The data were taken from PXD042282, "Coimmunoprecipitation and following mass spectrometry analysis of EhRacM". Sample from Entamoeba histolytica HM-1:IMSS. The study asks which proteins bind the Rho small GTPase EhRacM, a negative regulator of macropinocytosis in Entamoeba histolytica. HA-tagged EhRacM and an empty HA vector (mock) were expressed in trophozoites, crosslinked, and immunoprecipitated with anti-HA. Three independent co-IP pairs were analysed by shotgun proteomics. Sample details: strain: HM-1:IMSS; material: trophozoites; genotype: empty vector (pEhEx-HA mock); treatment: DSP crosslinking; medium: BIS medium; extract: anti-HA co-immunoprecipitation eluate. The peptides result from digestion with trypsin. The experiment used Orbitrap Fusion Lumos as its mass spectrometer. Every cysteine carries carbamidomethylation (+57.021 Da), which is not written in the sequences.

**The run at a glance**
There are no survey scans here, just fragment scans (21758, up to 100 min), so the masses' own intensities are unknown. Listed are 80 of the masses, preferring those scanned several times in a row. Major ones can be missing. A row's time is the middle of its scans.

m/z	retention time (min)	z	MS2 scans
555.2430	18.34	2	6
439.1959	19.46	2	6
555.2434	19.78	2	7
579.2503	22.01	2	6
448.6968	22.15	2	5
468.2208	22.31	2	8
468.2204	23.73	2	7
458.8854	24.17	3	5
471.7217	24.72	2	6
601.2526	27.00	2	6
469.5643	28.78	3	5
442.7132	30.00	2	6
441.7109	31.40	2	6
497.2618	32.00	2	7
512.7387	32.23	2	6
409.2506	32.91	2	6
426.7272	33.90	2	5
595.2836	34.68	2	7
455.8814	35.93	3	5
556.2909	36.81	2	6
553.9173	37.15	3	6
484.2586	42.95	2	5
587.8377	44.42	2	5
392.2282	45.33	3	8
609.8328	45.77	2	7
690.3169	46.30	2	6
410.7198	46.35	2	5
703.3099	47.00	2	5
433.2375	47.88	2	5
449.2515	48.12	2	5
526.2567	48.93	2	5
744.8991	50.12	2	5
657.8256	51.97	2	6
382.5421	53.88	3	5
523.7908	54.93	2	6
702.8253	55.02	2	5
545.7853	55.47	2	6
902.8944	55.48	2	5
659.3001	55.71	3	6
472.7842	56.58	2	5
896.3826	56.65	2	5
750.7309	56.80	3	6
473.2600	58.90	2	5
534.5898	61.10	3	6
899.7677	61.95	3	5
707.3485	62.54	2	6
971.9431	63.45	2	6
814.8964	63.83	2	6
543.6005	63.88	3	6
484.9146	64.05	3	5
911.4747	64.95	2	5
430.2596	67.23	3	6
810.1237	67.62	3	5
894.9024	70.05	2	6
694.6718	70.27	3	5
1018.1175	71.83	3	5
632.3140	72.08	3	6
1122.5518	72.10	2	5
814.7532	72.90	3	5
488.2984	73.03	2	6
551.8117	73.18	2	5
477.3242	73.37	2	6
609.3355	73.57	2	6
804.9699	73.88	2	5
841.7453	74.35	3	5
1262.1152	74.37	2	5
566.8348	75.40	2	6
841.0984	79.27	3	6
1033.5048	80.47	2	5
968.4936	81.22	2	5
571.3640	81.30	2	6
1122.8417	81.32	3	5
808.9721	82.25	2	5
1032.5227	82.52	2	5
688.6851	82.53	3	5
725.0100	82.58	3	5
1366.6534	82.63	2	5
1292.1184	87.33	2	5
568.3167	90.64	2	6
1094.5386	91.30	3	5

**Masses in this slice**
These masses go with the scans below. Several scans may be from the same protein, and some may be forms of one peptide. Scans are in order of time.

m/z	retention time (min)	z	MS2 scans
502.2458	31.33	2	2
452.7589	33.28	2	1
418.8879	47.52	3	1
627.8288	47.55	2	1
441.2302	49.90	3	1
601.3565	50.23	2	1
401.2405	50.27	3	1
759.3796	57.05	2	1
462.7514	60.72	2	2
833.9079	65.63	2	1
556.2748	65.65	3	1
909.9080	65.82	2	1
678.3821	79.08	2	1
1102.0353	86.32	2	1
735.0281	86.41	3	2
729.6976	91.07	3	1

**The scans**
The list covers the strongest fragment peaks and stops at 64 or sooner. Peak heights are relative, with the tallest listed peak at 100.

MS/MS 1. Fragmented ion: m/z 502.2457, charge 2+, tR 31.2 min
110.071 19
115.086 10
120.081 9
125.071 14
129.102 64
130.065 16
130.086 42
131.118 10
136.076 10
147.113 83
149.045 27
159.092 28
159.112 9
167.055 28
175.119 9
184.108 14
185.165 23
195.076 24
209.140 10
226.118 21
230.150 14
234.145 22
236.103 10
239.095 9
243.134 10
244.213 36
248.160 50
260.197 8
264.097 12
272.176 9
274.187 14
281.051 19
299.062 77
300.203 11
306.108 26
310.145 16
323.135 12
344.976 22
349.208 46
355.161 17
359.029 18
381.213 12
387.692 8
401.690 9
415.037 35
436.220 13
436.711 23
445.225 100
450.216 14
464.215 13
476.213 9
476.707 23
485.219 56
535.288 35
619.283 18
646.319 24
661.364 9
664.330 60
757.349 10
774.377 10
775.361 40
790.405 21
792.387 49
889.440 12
Putative peptide: NPQEWTTK (secure)
Ions assigned:
129.102 y1-H2O
130.086 y1-NH3
147.113 y1
159.092 W immonium
184.108 a2
195.076 b2-NH3
226.118 int PQ
230.150 y2-H2O
248.160 y2
323.135 b3-NH3
349.208 y3
355.161 int PQE
387.692 y6-H2O^2+
436.220 y7-H2O^2+
436.711 y7-NH3^2+
445.225 y7^2+
535.288 y4
646.319 y5-H2O
664.330 y5
774.377 y6-H2O
775.361 y6-NH3
792.387 y6
889.440 y7

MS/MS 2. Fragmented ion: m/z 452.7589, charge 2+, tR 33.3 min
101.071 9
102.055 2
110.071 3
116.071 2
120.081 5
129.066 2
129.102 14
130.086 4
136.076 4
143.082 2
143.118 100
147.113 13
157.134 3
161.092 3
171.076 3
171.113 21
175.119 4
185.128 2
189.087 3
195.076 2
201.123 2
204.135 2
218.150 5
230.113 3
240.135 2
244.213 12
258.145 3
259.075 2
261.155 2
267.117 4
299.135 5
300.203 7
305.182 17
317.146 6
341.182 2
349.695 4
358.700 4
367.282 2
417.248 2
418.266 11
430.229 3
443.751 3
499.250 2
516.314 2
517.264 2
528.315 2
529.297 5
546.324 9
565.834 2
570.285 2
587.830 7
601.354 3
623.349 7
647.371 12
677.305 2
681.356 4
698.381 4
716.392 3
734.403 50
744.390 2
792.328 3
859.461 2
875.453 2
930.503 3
Putative peptide: GLSTQISAK (secure)
Ions assigned:
101.071 Q immonium
129.102 y1-H2O
130.086 y1-NH3
143.118 a2
147.113 y1
161.092 int ST-CO
171.076 int ST-H2O
171.113 b2
189.087 int ST
201.123 y2-NH3
218.150 y2
230.113 int TQ
240.135 b3-H2O
258.145 b3
299.135 int STQ-H2O
305.182 y3
317.146 int STQ
341.182 b4-H2O
358.700 y7-H2O^2+
418.266 y4
430.229 int LSTQ
443.751 prec-H2O^2+
528.315 y5-H2O
529.297 y5-NH3
546.324 y5
647.371 y6
716.392 y7-H2O
734.403 y7

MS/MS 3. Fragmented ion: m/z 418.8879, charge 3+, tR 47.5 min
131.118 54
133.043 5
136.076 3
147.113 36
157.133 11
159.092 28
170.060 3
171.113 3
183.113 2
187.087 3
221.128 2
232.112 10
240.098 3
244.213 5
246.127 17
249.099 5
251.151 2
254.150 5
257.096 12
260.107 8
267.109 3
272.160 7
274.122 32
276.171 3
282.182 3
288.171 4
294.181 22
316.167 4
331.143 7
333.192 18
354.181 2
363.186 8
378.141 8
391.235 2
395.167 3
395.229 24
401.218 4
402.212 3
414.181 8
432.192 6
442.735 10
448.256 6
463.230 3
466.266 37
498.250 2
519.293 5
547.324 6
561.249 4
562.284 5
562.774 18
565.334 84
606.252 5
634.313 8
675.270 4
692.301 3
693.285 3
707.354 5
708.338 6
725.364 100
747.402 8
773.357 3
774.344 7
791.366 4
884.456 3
Putative peptide: IQEHIDSVWK (secure)
Ions assigned:
147.113 y1
159.092 W immonium
316.167 y2-NH3
333.192 y2
442.735 y7^2+
498.250 y8-H2O^2+
519.293 y4
562.284 y9-H2O^2+
562.774 y9-NH3^2+
634.313 y5
747.402 y6
884.456 y7
Looks chimeric with: LCVATFK [z=2] - b2 274.122, y2 294.181, y3 395.229, y4 466.266, y5 565.334, y6 725.364

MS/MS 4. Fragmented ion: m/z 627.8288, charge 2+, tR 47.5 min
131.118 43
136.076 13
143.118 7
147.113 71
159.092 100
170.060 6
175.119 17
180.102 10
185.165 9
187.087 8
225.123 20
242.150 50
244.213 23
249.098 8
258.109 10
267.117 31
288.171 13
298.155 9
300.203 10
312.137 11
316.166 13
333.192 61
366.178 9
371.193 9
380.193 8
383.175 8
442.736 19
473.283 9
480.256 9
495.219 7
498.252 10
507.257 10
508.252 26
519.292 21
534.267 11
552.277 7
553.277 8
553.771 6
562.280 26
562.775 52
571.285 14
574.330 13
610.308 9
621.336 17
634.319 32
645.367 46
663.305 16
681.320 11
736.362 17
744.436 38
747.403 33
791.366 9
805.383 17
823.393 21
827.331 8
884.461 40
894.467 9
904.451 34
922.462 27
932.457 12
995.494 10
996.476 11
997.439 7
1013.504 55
The same neutral mass as scan 3, at another charge and at about the same time. The peaks in common include scan 3's y1, y2, y4, y5, y6, y7 and y7^2+.
Putative peptide: IQEHIDSVWK (secure)
Ions assigned:
147.113 y1
159.092 W immonium
225.123 b2-NH3
242.150 b2
258.109 int QE
316.166 y2-NH3
333.192 y2
366.178 int HID
371.193 b3
380.193 int EHI
442.736 y7^2+
480.256 a4
495.219 int EHID
498.252 y8-H2O^2+
507.257 y8^2+
508.252 b4
519.292 y4
562.280 y9-H2O^2+
562.775 y9-NH3^2+
571.285 y9^2+
621.336 b5
634.319 y5
736.362 b6
747.403 y6
805.383 b7-H2O
823.393 b7
884.461 y7
894.467 a8
904.451 b8-H2O
922.462 b8
995.494 y8-H2O
996.476 y8-NH3
1013.504 y8

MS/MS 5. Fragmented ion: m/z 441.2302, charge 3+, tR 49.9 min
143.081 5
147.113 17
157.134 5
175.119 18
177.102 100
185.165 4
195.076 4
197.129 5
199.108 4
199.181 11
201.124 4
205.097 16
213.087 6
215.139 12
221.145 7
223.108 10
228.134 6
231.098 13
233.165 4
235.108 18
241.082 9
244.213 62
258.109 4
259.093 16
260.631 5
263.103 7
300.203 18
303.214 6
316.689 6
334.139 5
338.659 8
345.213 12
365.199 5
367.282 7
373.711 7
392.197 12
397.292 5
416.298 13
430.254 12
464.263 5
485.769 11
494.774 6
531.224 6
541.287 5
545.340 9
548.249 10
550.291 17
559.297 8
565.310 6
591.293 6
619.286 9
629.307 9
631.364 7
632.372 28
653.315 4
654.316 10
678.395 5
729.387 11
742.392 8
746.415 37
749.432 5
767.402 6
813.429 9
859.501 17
Putative peptide: GFEELNSELKR (secure)
Ions assigned:
175.119 y1
177.102 a2
205.097 b2
228.134 int LN
231.098 int EE-CO
241.082 int EE-H2O
259.093 int EE
303.214 y2
316.689 y5^2+
334.139 b3
365.199 y6-NH3^2+
373.711 y6^2+
416.298 y3
430.254 y7^2+
485.769 y8-H2O^2+
494.774 y8^2+
545.340 y4
550.291 y9-H2O^2+
559.297 y9^2+
632.372 y5
729.387 y6-NH3
746.415 y6
859.501 y7

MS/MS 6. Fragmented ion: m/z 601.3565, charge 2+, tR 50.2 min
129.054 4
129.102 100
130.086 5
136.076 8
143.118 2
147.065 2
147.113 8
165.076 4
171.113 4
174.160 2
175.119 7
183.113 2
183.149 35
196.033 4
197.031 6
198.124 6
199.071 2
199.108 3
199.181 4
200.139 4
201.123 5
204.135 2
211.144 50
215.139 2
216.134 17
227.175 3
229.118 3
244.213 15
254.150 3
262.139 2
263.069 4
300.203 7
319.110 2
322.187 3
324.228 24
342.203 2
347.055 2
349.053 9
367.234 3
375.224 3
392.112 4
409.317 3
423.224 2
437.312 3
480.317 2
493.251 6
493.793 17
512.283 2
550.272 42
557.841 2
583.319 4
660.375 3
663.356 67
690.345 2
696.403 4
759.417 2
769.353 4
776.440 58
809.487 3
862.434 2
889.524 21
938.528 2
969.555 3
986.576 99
Putative peptide: SKPLIIGGNFR (secure)
Ions assigned:
143.118 int IG-CO
171.113 int IG
175.119 y1
183.149 int PL-CO
198.124 b2-H2O
199.108 b2-NH3
199.181 int LI-CO
211.144 int PL
216.134 b2
227.175 int LI
322.187 y2
324.228 int PLI
437.312 int PLII
493.251 y4
493.793 y9^2+
550.272 y5
557.841 y10^2+
663.356 y6
759.417 y7-NH3
776.440 y7
889.524 y8
969.555 y9-NH3
986.576 y9

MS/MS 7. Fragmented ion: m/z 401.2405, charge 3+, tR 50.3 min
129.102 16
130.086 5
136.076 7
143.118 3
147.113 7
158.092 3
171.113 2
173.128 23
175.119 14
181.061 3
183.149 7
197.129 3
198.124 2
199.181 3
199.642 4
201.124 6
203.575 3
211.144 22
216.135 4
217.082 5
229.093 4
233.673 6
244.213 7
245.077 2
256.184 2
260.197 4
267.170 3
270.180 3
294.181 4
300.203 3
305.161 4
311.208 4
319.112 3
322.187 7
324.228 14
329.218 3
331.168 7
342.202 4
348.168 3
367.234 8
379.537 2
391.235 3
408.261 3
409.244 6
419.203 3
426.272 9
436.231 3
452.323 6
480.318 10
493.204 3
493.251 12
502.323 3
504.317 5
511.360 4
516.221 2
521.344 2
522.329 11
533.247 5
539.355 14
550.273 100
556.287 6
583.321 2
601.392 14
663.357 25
Same neutral mass as scan 6, at another charge and at about the same time. Recurring here: scan 6's b2, y1, y2, y4, y5 and y6.
Putative peptide: SKPLIIGGNFR (secure)
Ions assigned:
143.118 int IG-CO
158.092 y1-NH3
171.113 int IG
175.119 y1
183.149 int PL-CO
198.124 b2-H2O
211.144 int PL
216.135 b2
229.093 int GGN
270.180 b5^2+
305.161 y2-NH3
322.187 y2
324.228 int PLI
408.261 b4-H2O
409.244 b4-NH3
419.203 y3-NH3
426.272 b4
436.231 y3
452.323 int KPLI
493.251 y4
511.360 a5
521.344 b5-H2O
522.329 b5-NH3
533.247 y5-NH3
539.355 b5
550.273 y5
663.357 y6

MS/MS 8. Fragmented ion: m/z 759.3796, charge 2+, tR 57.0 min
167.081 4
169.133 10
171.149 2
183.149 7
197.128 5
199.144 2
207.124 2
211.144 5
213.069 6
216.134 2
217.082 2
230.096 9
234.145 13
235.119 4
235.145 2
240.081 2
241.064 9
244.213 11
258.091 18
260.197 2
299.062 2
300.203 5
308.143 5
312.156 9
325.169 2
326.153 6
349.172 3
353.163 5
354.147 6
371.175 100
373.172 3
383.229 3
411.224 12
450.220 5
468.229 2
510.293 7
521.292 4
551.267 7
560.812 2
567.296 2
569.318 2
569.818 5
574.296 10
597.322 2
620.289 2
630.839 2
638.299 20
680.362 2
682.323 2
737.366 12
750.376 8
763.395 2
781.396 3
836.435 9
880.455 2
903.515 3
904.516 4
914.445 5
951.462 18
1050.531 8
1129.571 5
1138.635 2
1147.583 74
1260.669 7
Putative peptide: CPLPVDVVSTTDSK (secure)
Ions assigned:
169.133 int PV-CO
171.149 int VV-CO
183.149 int PL-CO
197.128 int PV
199.144 int VV
211.144 int PL
216.134 y2-H2O
217.082 int TD
230.096 a2
234.145 y2
240.081 b2-H2O
258.091 b2
312.156 int PVD
349.172 y3
353.163 b3-H2O
371.175 b3
411.224 int PVDV
450.220 y4
468.229 b4
510.293 int PVDVV
551.267 y5
567.296 b5
574.296 y11^2+
597.322 int PVDVVS
620.289 y6-H2O
630.839 y12^2+
638.299 y6
682.323 b6
737.366 y7
750.376 prec-H2O^2+
781.396 b7
836.435 y8
880.455 b8
951.462 y9
1050.531 y10
1129.571 y11-H2O
1147.583 y11
1260.669 y12

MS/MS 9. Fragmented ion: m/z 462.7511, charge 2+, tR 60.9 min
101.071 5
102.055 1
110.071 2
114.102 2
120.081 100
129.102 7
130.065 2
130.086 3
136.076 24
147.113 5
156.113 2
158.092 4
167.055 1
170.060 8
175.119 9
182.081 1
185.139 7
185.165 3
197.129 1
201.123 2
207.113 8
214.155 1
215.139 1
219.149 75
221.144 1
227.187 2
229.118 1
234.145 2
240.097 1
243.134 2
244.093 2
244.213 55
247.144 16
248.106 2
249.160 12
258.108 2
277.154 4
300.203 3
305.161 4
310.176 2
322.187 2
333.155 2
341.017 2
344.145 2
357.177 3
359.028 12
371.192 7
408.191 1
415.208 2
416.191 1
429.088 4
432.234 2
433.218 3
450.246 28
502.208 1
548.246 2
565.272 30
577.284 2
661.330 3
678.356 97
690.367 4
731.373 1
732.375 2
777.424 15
Putative peptide: FVIDQFR (secure)
Ions assigned:
101.071 Q immonium
120.081 F immonium
158.092 y1-NH3
175.119 y1
201.123 int ID-CO
219.149 a2
229.118 int ID
244.093 int DQ
247.144 b2
305.161 y2-NH3
322.187 y2
357.177 int IDQ
432.234 y3-H2O
433.218 y3-NH3
450.246 y3
548.246 y4-NH3
565.272 y4
661.330 y5-NH3
678.356 y5
732.375 b6-H2O
777.424 y6

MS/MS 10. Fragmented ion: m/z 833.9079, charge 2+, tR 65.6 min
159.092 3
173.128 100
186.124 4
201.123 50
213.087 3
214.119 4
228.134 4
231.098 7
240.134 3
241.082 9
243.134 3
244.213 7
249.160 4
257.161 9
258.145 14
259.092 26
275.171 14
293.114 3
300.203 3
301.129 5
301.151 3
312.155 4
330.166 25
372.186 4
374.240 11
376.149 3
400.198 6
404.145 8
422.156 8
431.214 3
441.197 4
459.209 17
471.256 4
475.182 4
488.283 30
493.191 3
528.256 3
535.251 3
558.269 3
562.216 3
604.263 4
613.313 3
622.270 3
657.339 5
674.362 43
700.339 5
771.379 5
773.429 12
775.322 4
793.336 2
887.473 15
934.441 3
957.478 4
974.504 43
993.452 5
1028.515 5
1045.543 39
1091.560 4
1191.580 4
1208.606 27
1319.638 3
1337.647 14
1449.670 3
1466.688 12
Putative peptide: SIEEYASNVWNVQK (secure)
Ions assigned:
159.092 W immonium
173.128 a2
186.124 int NV-CO
201.123 b2
214.119 int NV
228.134 int VQ
231.098 int EE-CO
241.082 int EE-H2O
243.134 int IE
257.161 y2-H2O
258.145 y2-NH3
259.092 int EE
275.171 y2
293.114 int EY
301.129 int WN
301.151 int SNV
312.155 b3-H2O
330.166 b3
372.186 int ASNV
374.240 y3
400.198 int NVW
404.145 int EEY-H2O
422.156 int EEY
431.214 a4
441.197 b4-H2O
459.209 b4
471.256 y4-NH3
488.283 y4
493.191 int EEYA
528.256 int WNVQ
604.263 b5-H2O
622.270 b5
657.339 y5-NH3
674.362 y5
773.429 y6
887.473 y7
957.478 y8-NH3
974.504 y8
993.452 b9
1028.515 y9-NH3
1045.543 y9
1191.580 y10-NH3
1208.606 y10
1319.638 y11-H2O
1337.647 y11
1449.670 y12-NH3
1466.688 y12

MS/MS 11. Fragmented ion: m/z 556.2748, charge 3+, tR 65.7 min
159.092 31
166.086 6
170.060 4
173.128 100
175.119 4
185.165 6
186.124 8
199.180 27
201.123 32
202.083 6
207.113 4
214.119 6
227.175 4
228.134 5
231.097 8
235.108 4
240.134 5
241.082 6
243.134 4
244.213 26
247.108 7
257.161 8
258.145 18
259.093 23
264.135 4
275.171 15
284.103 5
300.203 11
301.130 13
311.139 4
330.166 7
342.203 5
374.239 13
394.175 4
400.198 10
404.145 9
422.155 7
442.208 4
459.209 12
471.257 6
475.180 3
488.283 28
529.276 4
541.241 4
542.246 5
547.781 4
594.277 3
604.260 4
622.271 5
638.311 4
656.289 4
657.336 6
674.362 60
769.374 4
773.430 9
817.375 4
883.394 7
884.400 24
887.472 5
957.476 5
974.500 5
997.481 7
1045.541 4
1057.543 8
Same neutral mass as scan 10, at another charge and at about the same time. Recurring here: that scan's y2, y3, y4, y5, y6, y7, y8 and y9.
Putative peptide: SIEEYASNVWNVQK (secure)
Ions assigned:
159.092 W immonium
173.128 a2
186.124 int NV-CO
201.123 b2
202.083 int SN
207.113 int YA-CO
214.119 int NV
228.134 int VQ
231.097 int EE-CO
235.108 int YA
241.082 int EE-H2O
243.134 int IE
257.161 y2-H2O
258.145 y2-NH3
259.093 int EE
275.171 y2
301.130 int WN
330.166 b3
374.239 y3
400.198 int NVW
404.145 int EEY-H2O
422.155 int EEY
459.209 b4
471.257 y4-NH3
488.283 y4
594.277 a5
604.260 b5-H2O
622.271 b5
657.336 y5-NH3
674.362 y5
773.430 y6
887.472 y7
957.476 y8-NH3
974.500 y8
1045.541 y9
Looks chimeric with: LLDLNFCSK [z=2] - b2 227.175, b3 342.203, y3 394.175, y4 541.241, y7 883.394

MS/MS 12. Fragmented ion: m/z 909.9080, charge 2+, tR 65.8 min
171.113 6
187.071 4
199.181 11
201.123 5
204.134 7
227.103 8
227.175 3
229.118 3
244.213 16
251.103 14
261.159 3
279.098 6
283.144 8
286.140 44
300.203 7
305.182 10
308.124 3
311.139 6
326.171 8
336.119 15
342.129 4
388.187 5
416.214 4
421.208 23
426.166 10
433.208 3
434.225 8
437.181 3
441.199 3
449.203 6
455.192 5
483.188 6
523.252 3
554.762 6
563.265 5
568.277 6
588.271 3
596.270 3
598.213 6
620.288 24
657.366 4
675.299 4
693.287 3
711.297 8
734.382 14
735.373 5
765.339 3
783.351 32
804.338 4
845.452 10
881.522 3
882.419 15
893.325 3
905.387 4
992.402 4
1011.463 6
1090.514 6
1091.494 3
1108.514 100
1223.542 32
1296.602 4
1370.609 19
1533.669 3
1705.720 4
Putative peptide: IGDYFDPEVYGEETGK (secure)
Ions assigned:
171.113 b2
187.071 int GE
201.123 int EV-CO
204.134 y2
227.103 int PE
229.118 int EV
251.103 int DY-CO
279.098 int DY
283.144 int YF-CO
286.140 b3
305.182 y3
311.139 int YF
326.171 int PEV
336.119 int GDY
342.129 int DPE
416.214 y4-H2O
421.208 a4
426.166 int DYF
434.225 y4
441.199 int DPEV
449.203 b4
483.188 int GDYF
554.762 y10^2+
563.265 y5
568.277 a5
596.270 b5
620.288 y6
675.299 int PEVYGE
693.287 b6-H2O
711.297 b6
765.339 y7-H2O
783.351 y7
882.419 y8
1011.463 y9
1090.514 y10-H2O
1091.494 y10-NH3
1108.514 y10
1223.542 y11
1370.609 y12
1533.669 y13
1705.720 y15

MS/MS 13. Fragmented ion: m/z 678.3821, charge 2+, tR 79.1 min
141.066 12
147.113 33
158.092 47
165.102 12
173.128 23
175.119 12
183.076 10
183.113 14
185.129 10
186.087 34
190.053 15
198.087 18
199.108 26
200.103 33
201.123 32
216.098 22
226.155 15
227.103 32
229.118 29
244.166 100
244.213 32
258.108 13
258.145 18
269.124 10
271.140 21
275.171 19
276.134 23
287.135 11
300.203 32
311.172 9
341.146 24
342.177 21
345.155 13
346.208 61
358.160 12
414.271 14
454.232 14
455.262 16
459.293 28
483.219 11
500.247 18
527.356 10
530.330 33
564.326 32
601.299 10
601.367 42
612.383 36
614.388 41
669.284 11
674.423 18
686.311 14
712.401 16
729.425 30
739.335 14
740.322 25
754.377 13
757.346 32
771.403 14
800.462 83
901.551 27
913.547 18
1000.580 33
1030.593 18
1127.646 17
Putative peptide: IDPENLFIGIPK (secure)
Ions assigned:
147.113 y1
201.123 a2
226.155 y2-H2O
229.118 b2
244.166 y2
341.146 int PEN
414.271 y4
454.232 int PENL
527.356 y5
564.326 y10^2+
601.299 int PENLF
674.423 y6
901.551 y8
1030.593 y9
1127.646 y10
Looks chimeric with: NATNVDAAFQSIAQAAIAQK [z=3] - b2 186.087, y2 275.171, b3 287.135, y3 346.208, y4 459.293, b5 500.247, y5 530.330, y6 601.367, b7 686.311, y7 729.425, b8 757.346, y8 800.462, y9 913.547, y10 1000.580

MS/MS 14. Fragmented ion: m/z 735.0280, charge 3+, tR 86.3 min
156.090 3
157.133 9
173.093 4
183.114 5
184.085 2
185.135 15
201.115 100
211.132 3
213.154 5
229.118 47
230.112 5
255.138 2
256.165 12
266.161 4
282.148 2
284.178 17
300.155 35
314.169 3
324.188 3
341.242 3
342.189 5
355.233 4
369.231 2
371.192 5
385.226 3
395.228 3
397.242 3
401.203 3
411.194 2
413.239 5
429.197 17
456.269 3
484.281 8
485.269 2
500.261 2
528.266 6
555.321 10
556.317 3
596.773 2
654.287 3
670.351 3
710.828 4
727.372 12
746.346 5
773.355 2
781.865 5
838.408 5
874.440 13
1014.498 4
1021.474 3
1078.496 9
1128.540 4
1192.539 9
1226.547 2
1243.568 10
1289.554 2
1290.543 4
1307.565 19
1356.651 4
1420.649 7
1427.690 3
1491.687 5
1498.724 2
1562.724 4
Putative peptide: DLAEVLAAIDNGM(+15.99)FGDASIHK (secure)
Ions assigned:
229.118 b2
256.165 int LAA
266.161 y2-H2O
282.148 b3-H2O
300.155 b3
314.169 int LAE
355.233 int VLAA
371.192 int AAID
401.203 a4
413.239 int LAEV
429.197 b4
528.266 b5
555.321 y5
596.773 y11^2+
654.287 y12^2+
670.351 y6
710.828 y13^2+
727.372 y7
746.346 y14^2+
773.355 y15-NH3^2+
781.865 y15^2+
838.408 y16^2+
874.440 y8
1014.498 y10-CH4SO
1021.474 y9
1078.496 y10
1128.540 y11-CH4SO
1192.539 y11
1243.568 y12-CH4SO
1289.554 y12-H2O
1290.543 y12-NH3
1307.565 y12
1356.651 y13-CH4SO
1420.649 y13
1427.690 y14-CH4SO
1491.687 y14
1498.724 y15-CH4SO
1562.724 y15

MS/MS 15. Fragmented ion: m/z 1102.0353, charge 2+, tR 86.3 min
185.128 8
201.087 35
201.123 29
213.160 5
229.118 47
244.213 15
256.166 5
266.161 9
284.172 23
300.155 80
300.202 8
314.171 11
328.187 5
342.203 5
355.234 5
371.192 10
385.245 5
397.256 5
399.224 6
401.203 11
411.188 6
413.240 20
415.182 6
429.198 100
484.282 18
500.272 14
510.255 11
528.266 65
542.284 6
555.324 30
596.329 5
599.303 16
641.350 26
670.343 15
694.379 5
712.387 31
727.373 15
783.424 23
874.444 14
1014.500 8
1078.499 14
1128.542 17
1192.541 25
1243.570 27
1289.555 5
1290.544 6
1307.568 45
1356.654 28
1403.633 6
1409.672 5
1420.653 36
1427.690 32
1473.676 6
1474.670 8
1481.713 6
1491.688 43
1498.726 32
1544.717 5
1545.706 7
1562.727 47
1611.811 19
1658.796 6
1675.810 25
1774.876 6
Same neutral mass as scan 14, in a different charge state and at about the same time. Shared peaks include scan 14's y7, y8, y10, y11, y12, y13, y14 and y15.
Putative peptide: DLAEVLAAIDNGM(+15.99)FGDASIHK (secure)
Ions assigned:
185.128 int LA
201.087 int AE
201.123 a2
213.160 int VL
229.118 b2
256.166 int LAA
266.161 y2-H2O
284.172 y2
300.155 b3
314.171 int LAE
342.203 int EVL
355.234 int VLAA
371.192 int AAID
397.256 y3
401.203 a4
411.188 b4-H2O
413.240 int LAEV
429.198 b4
500.272 a5
510.255 b5-H2O
528.266 b5
555.324 y5
641.350 b6
694.379 b7-H2O
712.387 b7
727.373 y7
783.424 b8
874.444 y8
1014.500 y10-CH4SO
1078.499 y10
1128.542 y11-CH4SO
1192.541 y11
1243.570 y12-CH4SO
1289.555 y12-H2O
1290.544 y12-NH3
1307.568 y12
1356.654 y13-CH4SO
1403.633 y13-NH3
1420.653 y13
1427.690 y14-CH4SO
1473.676 y14-H2O
1474.670 y14-NH3
1491.688 y14
1498.726 y15-CH4SO
1544.717 y15-H2O
1545.706 y15-NH3
1562.727 y15
1611.811 y16-CH4SO
1658.796 y16-NH3
1675.810 y16
1774.876 y17

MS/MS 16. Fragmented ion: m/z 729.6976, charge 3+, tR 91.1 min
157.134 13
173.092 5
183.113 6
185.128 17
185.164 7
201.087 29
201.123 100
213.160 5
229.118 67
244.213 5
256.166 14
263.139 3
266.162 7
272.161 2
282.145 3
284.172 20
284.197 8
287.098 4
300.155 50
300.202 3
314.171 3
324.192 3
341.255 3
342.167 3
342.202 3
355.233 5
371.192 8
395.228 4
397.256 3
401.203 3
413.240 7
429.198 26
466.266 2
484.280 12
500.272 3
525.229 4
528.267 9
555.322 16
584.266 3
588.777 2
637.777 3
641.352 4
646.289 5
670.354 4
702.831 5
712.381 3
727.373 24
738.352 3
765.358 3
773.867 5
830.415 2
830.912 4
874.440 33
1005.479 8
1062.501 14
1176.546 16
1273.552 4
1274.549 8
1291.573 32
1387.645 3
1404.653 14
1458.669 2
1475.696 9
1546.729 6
Relative to scan 15, the neutral mass is about 15.99 Da lighter. Shared peaks include scan 15's b5, b6, b7, y2, y3, y5, y7 and y8. Moved by the same mass: that scan's y10 to 1062.501, y11 to 1176.546, y12 to 1291.573, y13 to 1404.653, y14 to 1475.696.
Putative peptide: DLAEVLAAIDNGMFGDASIHK (secure)
Ions assigned:
157.134 int LA-CO
173.092 int AE-CO
185.128 int LA
185.164 int VL-CO
201.087 int AE
201.123 a2
213.160 int VL
229.118 b2
256.166 int LAA
266.162 y2-H2O
272.161 a3
282.145 b3-H2O
284.172 y2
284.197 int VLA
287.098 int DNG
300.155 b3
314.171 int LAE
324.192 int EVL-H2O
342.202 int EVL
355.233 int VLAA
371.192 int AAID
397.256 y3
401.203 a4
413.240 int LAEV
429.198 b4
500.272 a5
528.267 b5
555.322 y5
588.777 y11^2+
637.777 y12-NH3^2+
641.352 b6
646.289 y12^2+
670.354 y6
702.831 y13^2+
712.381 b7
727.373 y7
738.352 y14^2+
765.358 y15-NH3^2+
773.867 y15^2+
830.415 y16^2+
830.912 y16^2+ iso1
874.440 y8
1005.479 y9
1062.501 y10
1176.546 y11
1273.552 y12-H2O
1274.549 y12-NH3
1291.573 y12
1404.653 y13
1458.669 y14-NH3
1475.696 y14
1546.729 y15

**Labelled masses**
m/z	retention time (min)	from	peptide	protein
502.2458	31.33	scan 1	NPQEWTTK	Alpha-1,4 glucan phosphorylase (C4M3I0)
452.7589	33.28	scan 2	GLSTQISAK	proton-translocating NAD(P)(+) transhydrogenase (A0A8U0WPM4)
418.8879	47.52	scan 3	IQEHIDSVWK	Alpha-1,4 glucan phosphorylase (C4M3I0)
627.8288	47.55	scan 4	IQEHIDSVWK	Alpha-1,4 glucan phosphorylase (C4M3I0)
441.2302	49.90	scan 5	GFEELNSELKR	a variant or close relative of proton-translocating NAD(P)(+) transhydrogenase (A0A8U0WPM4)
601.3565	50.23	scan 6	SKPLIIGGNFR	proton-translocating NAD(P)(+) transhydrogenase (A0A8U0WPM4)
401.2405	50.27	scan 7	SKPLIIGGNFR	proton-translocating NAD(P)(+) transhydrogenase (A0A8U0WPM4)
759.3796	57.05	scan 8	CPLPVDVVSTTDSK	Alpha-1,4 glucan phosphorylase (C4M3I0)
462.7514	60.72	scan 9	FVIDQFR	Alpha-1,4 glucan phosphorylase (C4M3I0)
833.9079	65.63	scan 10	SIEEYASNVWNVQK	Alpha-1,4 glucan phosphorylase (C4M3I0)
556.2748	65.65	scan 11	SIEEYASNVWNVQK	Alpha-1,4 glucan phosphorylase (C4M3I0)
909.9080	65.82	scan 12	IGDYFDPEVYGEETGK	proton-translocating NAD(P)(+) transhydrogenase (A0A8U0WPM4)
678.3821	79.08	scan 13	IDPENLFIGIPK	a variant or close relative of proton-translocating NAD(P)(+) transhydrogenase (A0A8U0WPM4)
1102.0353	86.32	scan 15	DLAEVLAAIDNGM(+15.99)FGDASIHK	Alpha-1,4 glucan phosphorylase (C4M3I0)
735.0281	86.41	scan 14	DLAEVLAAIDNGM(+15.99)FGDASIHK	Alpha-1,4 glucan phosphorylase (C4M3I0)
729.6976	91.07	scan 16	DLAEVLAAIDNGMFGDASIHK	Alpha-1,4 glucan phosphorylase (C4M3I0)

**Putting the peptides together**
- Scans 1, 3, 4, 8, 9, 10, 11, 14, 15 and 16: 6 peptides of Alpha-1,4 glucan phosphorylase (EHI_138380, C4M3I0). These scans cover residues 762-789, 807-824 and 840-867 of its 867 residues.
- Scans 2, 5, 6, 7, 12 and 13: 5 peptides of proton-translocating NAD(P)(+) transhydrogenase (EHI_014030, A0A8U0WPM4) or of its close relatives.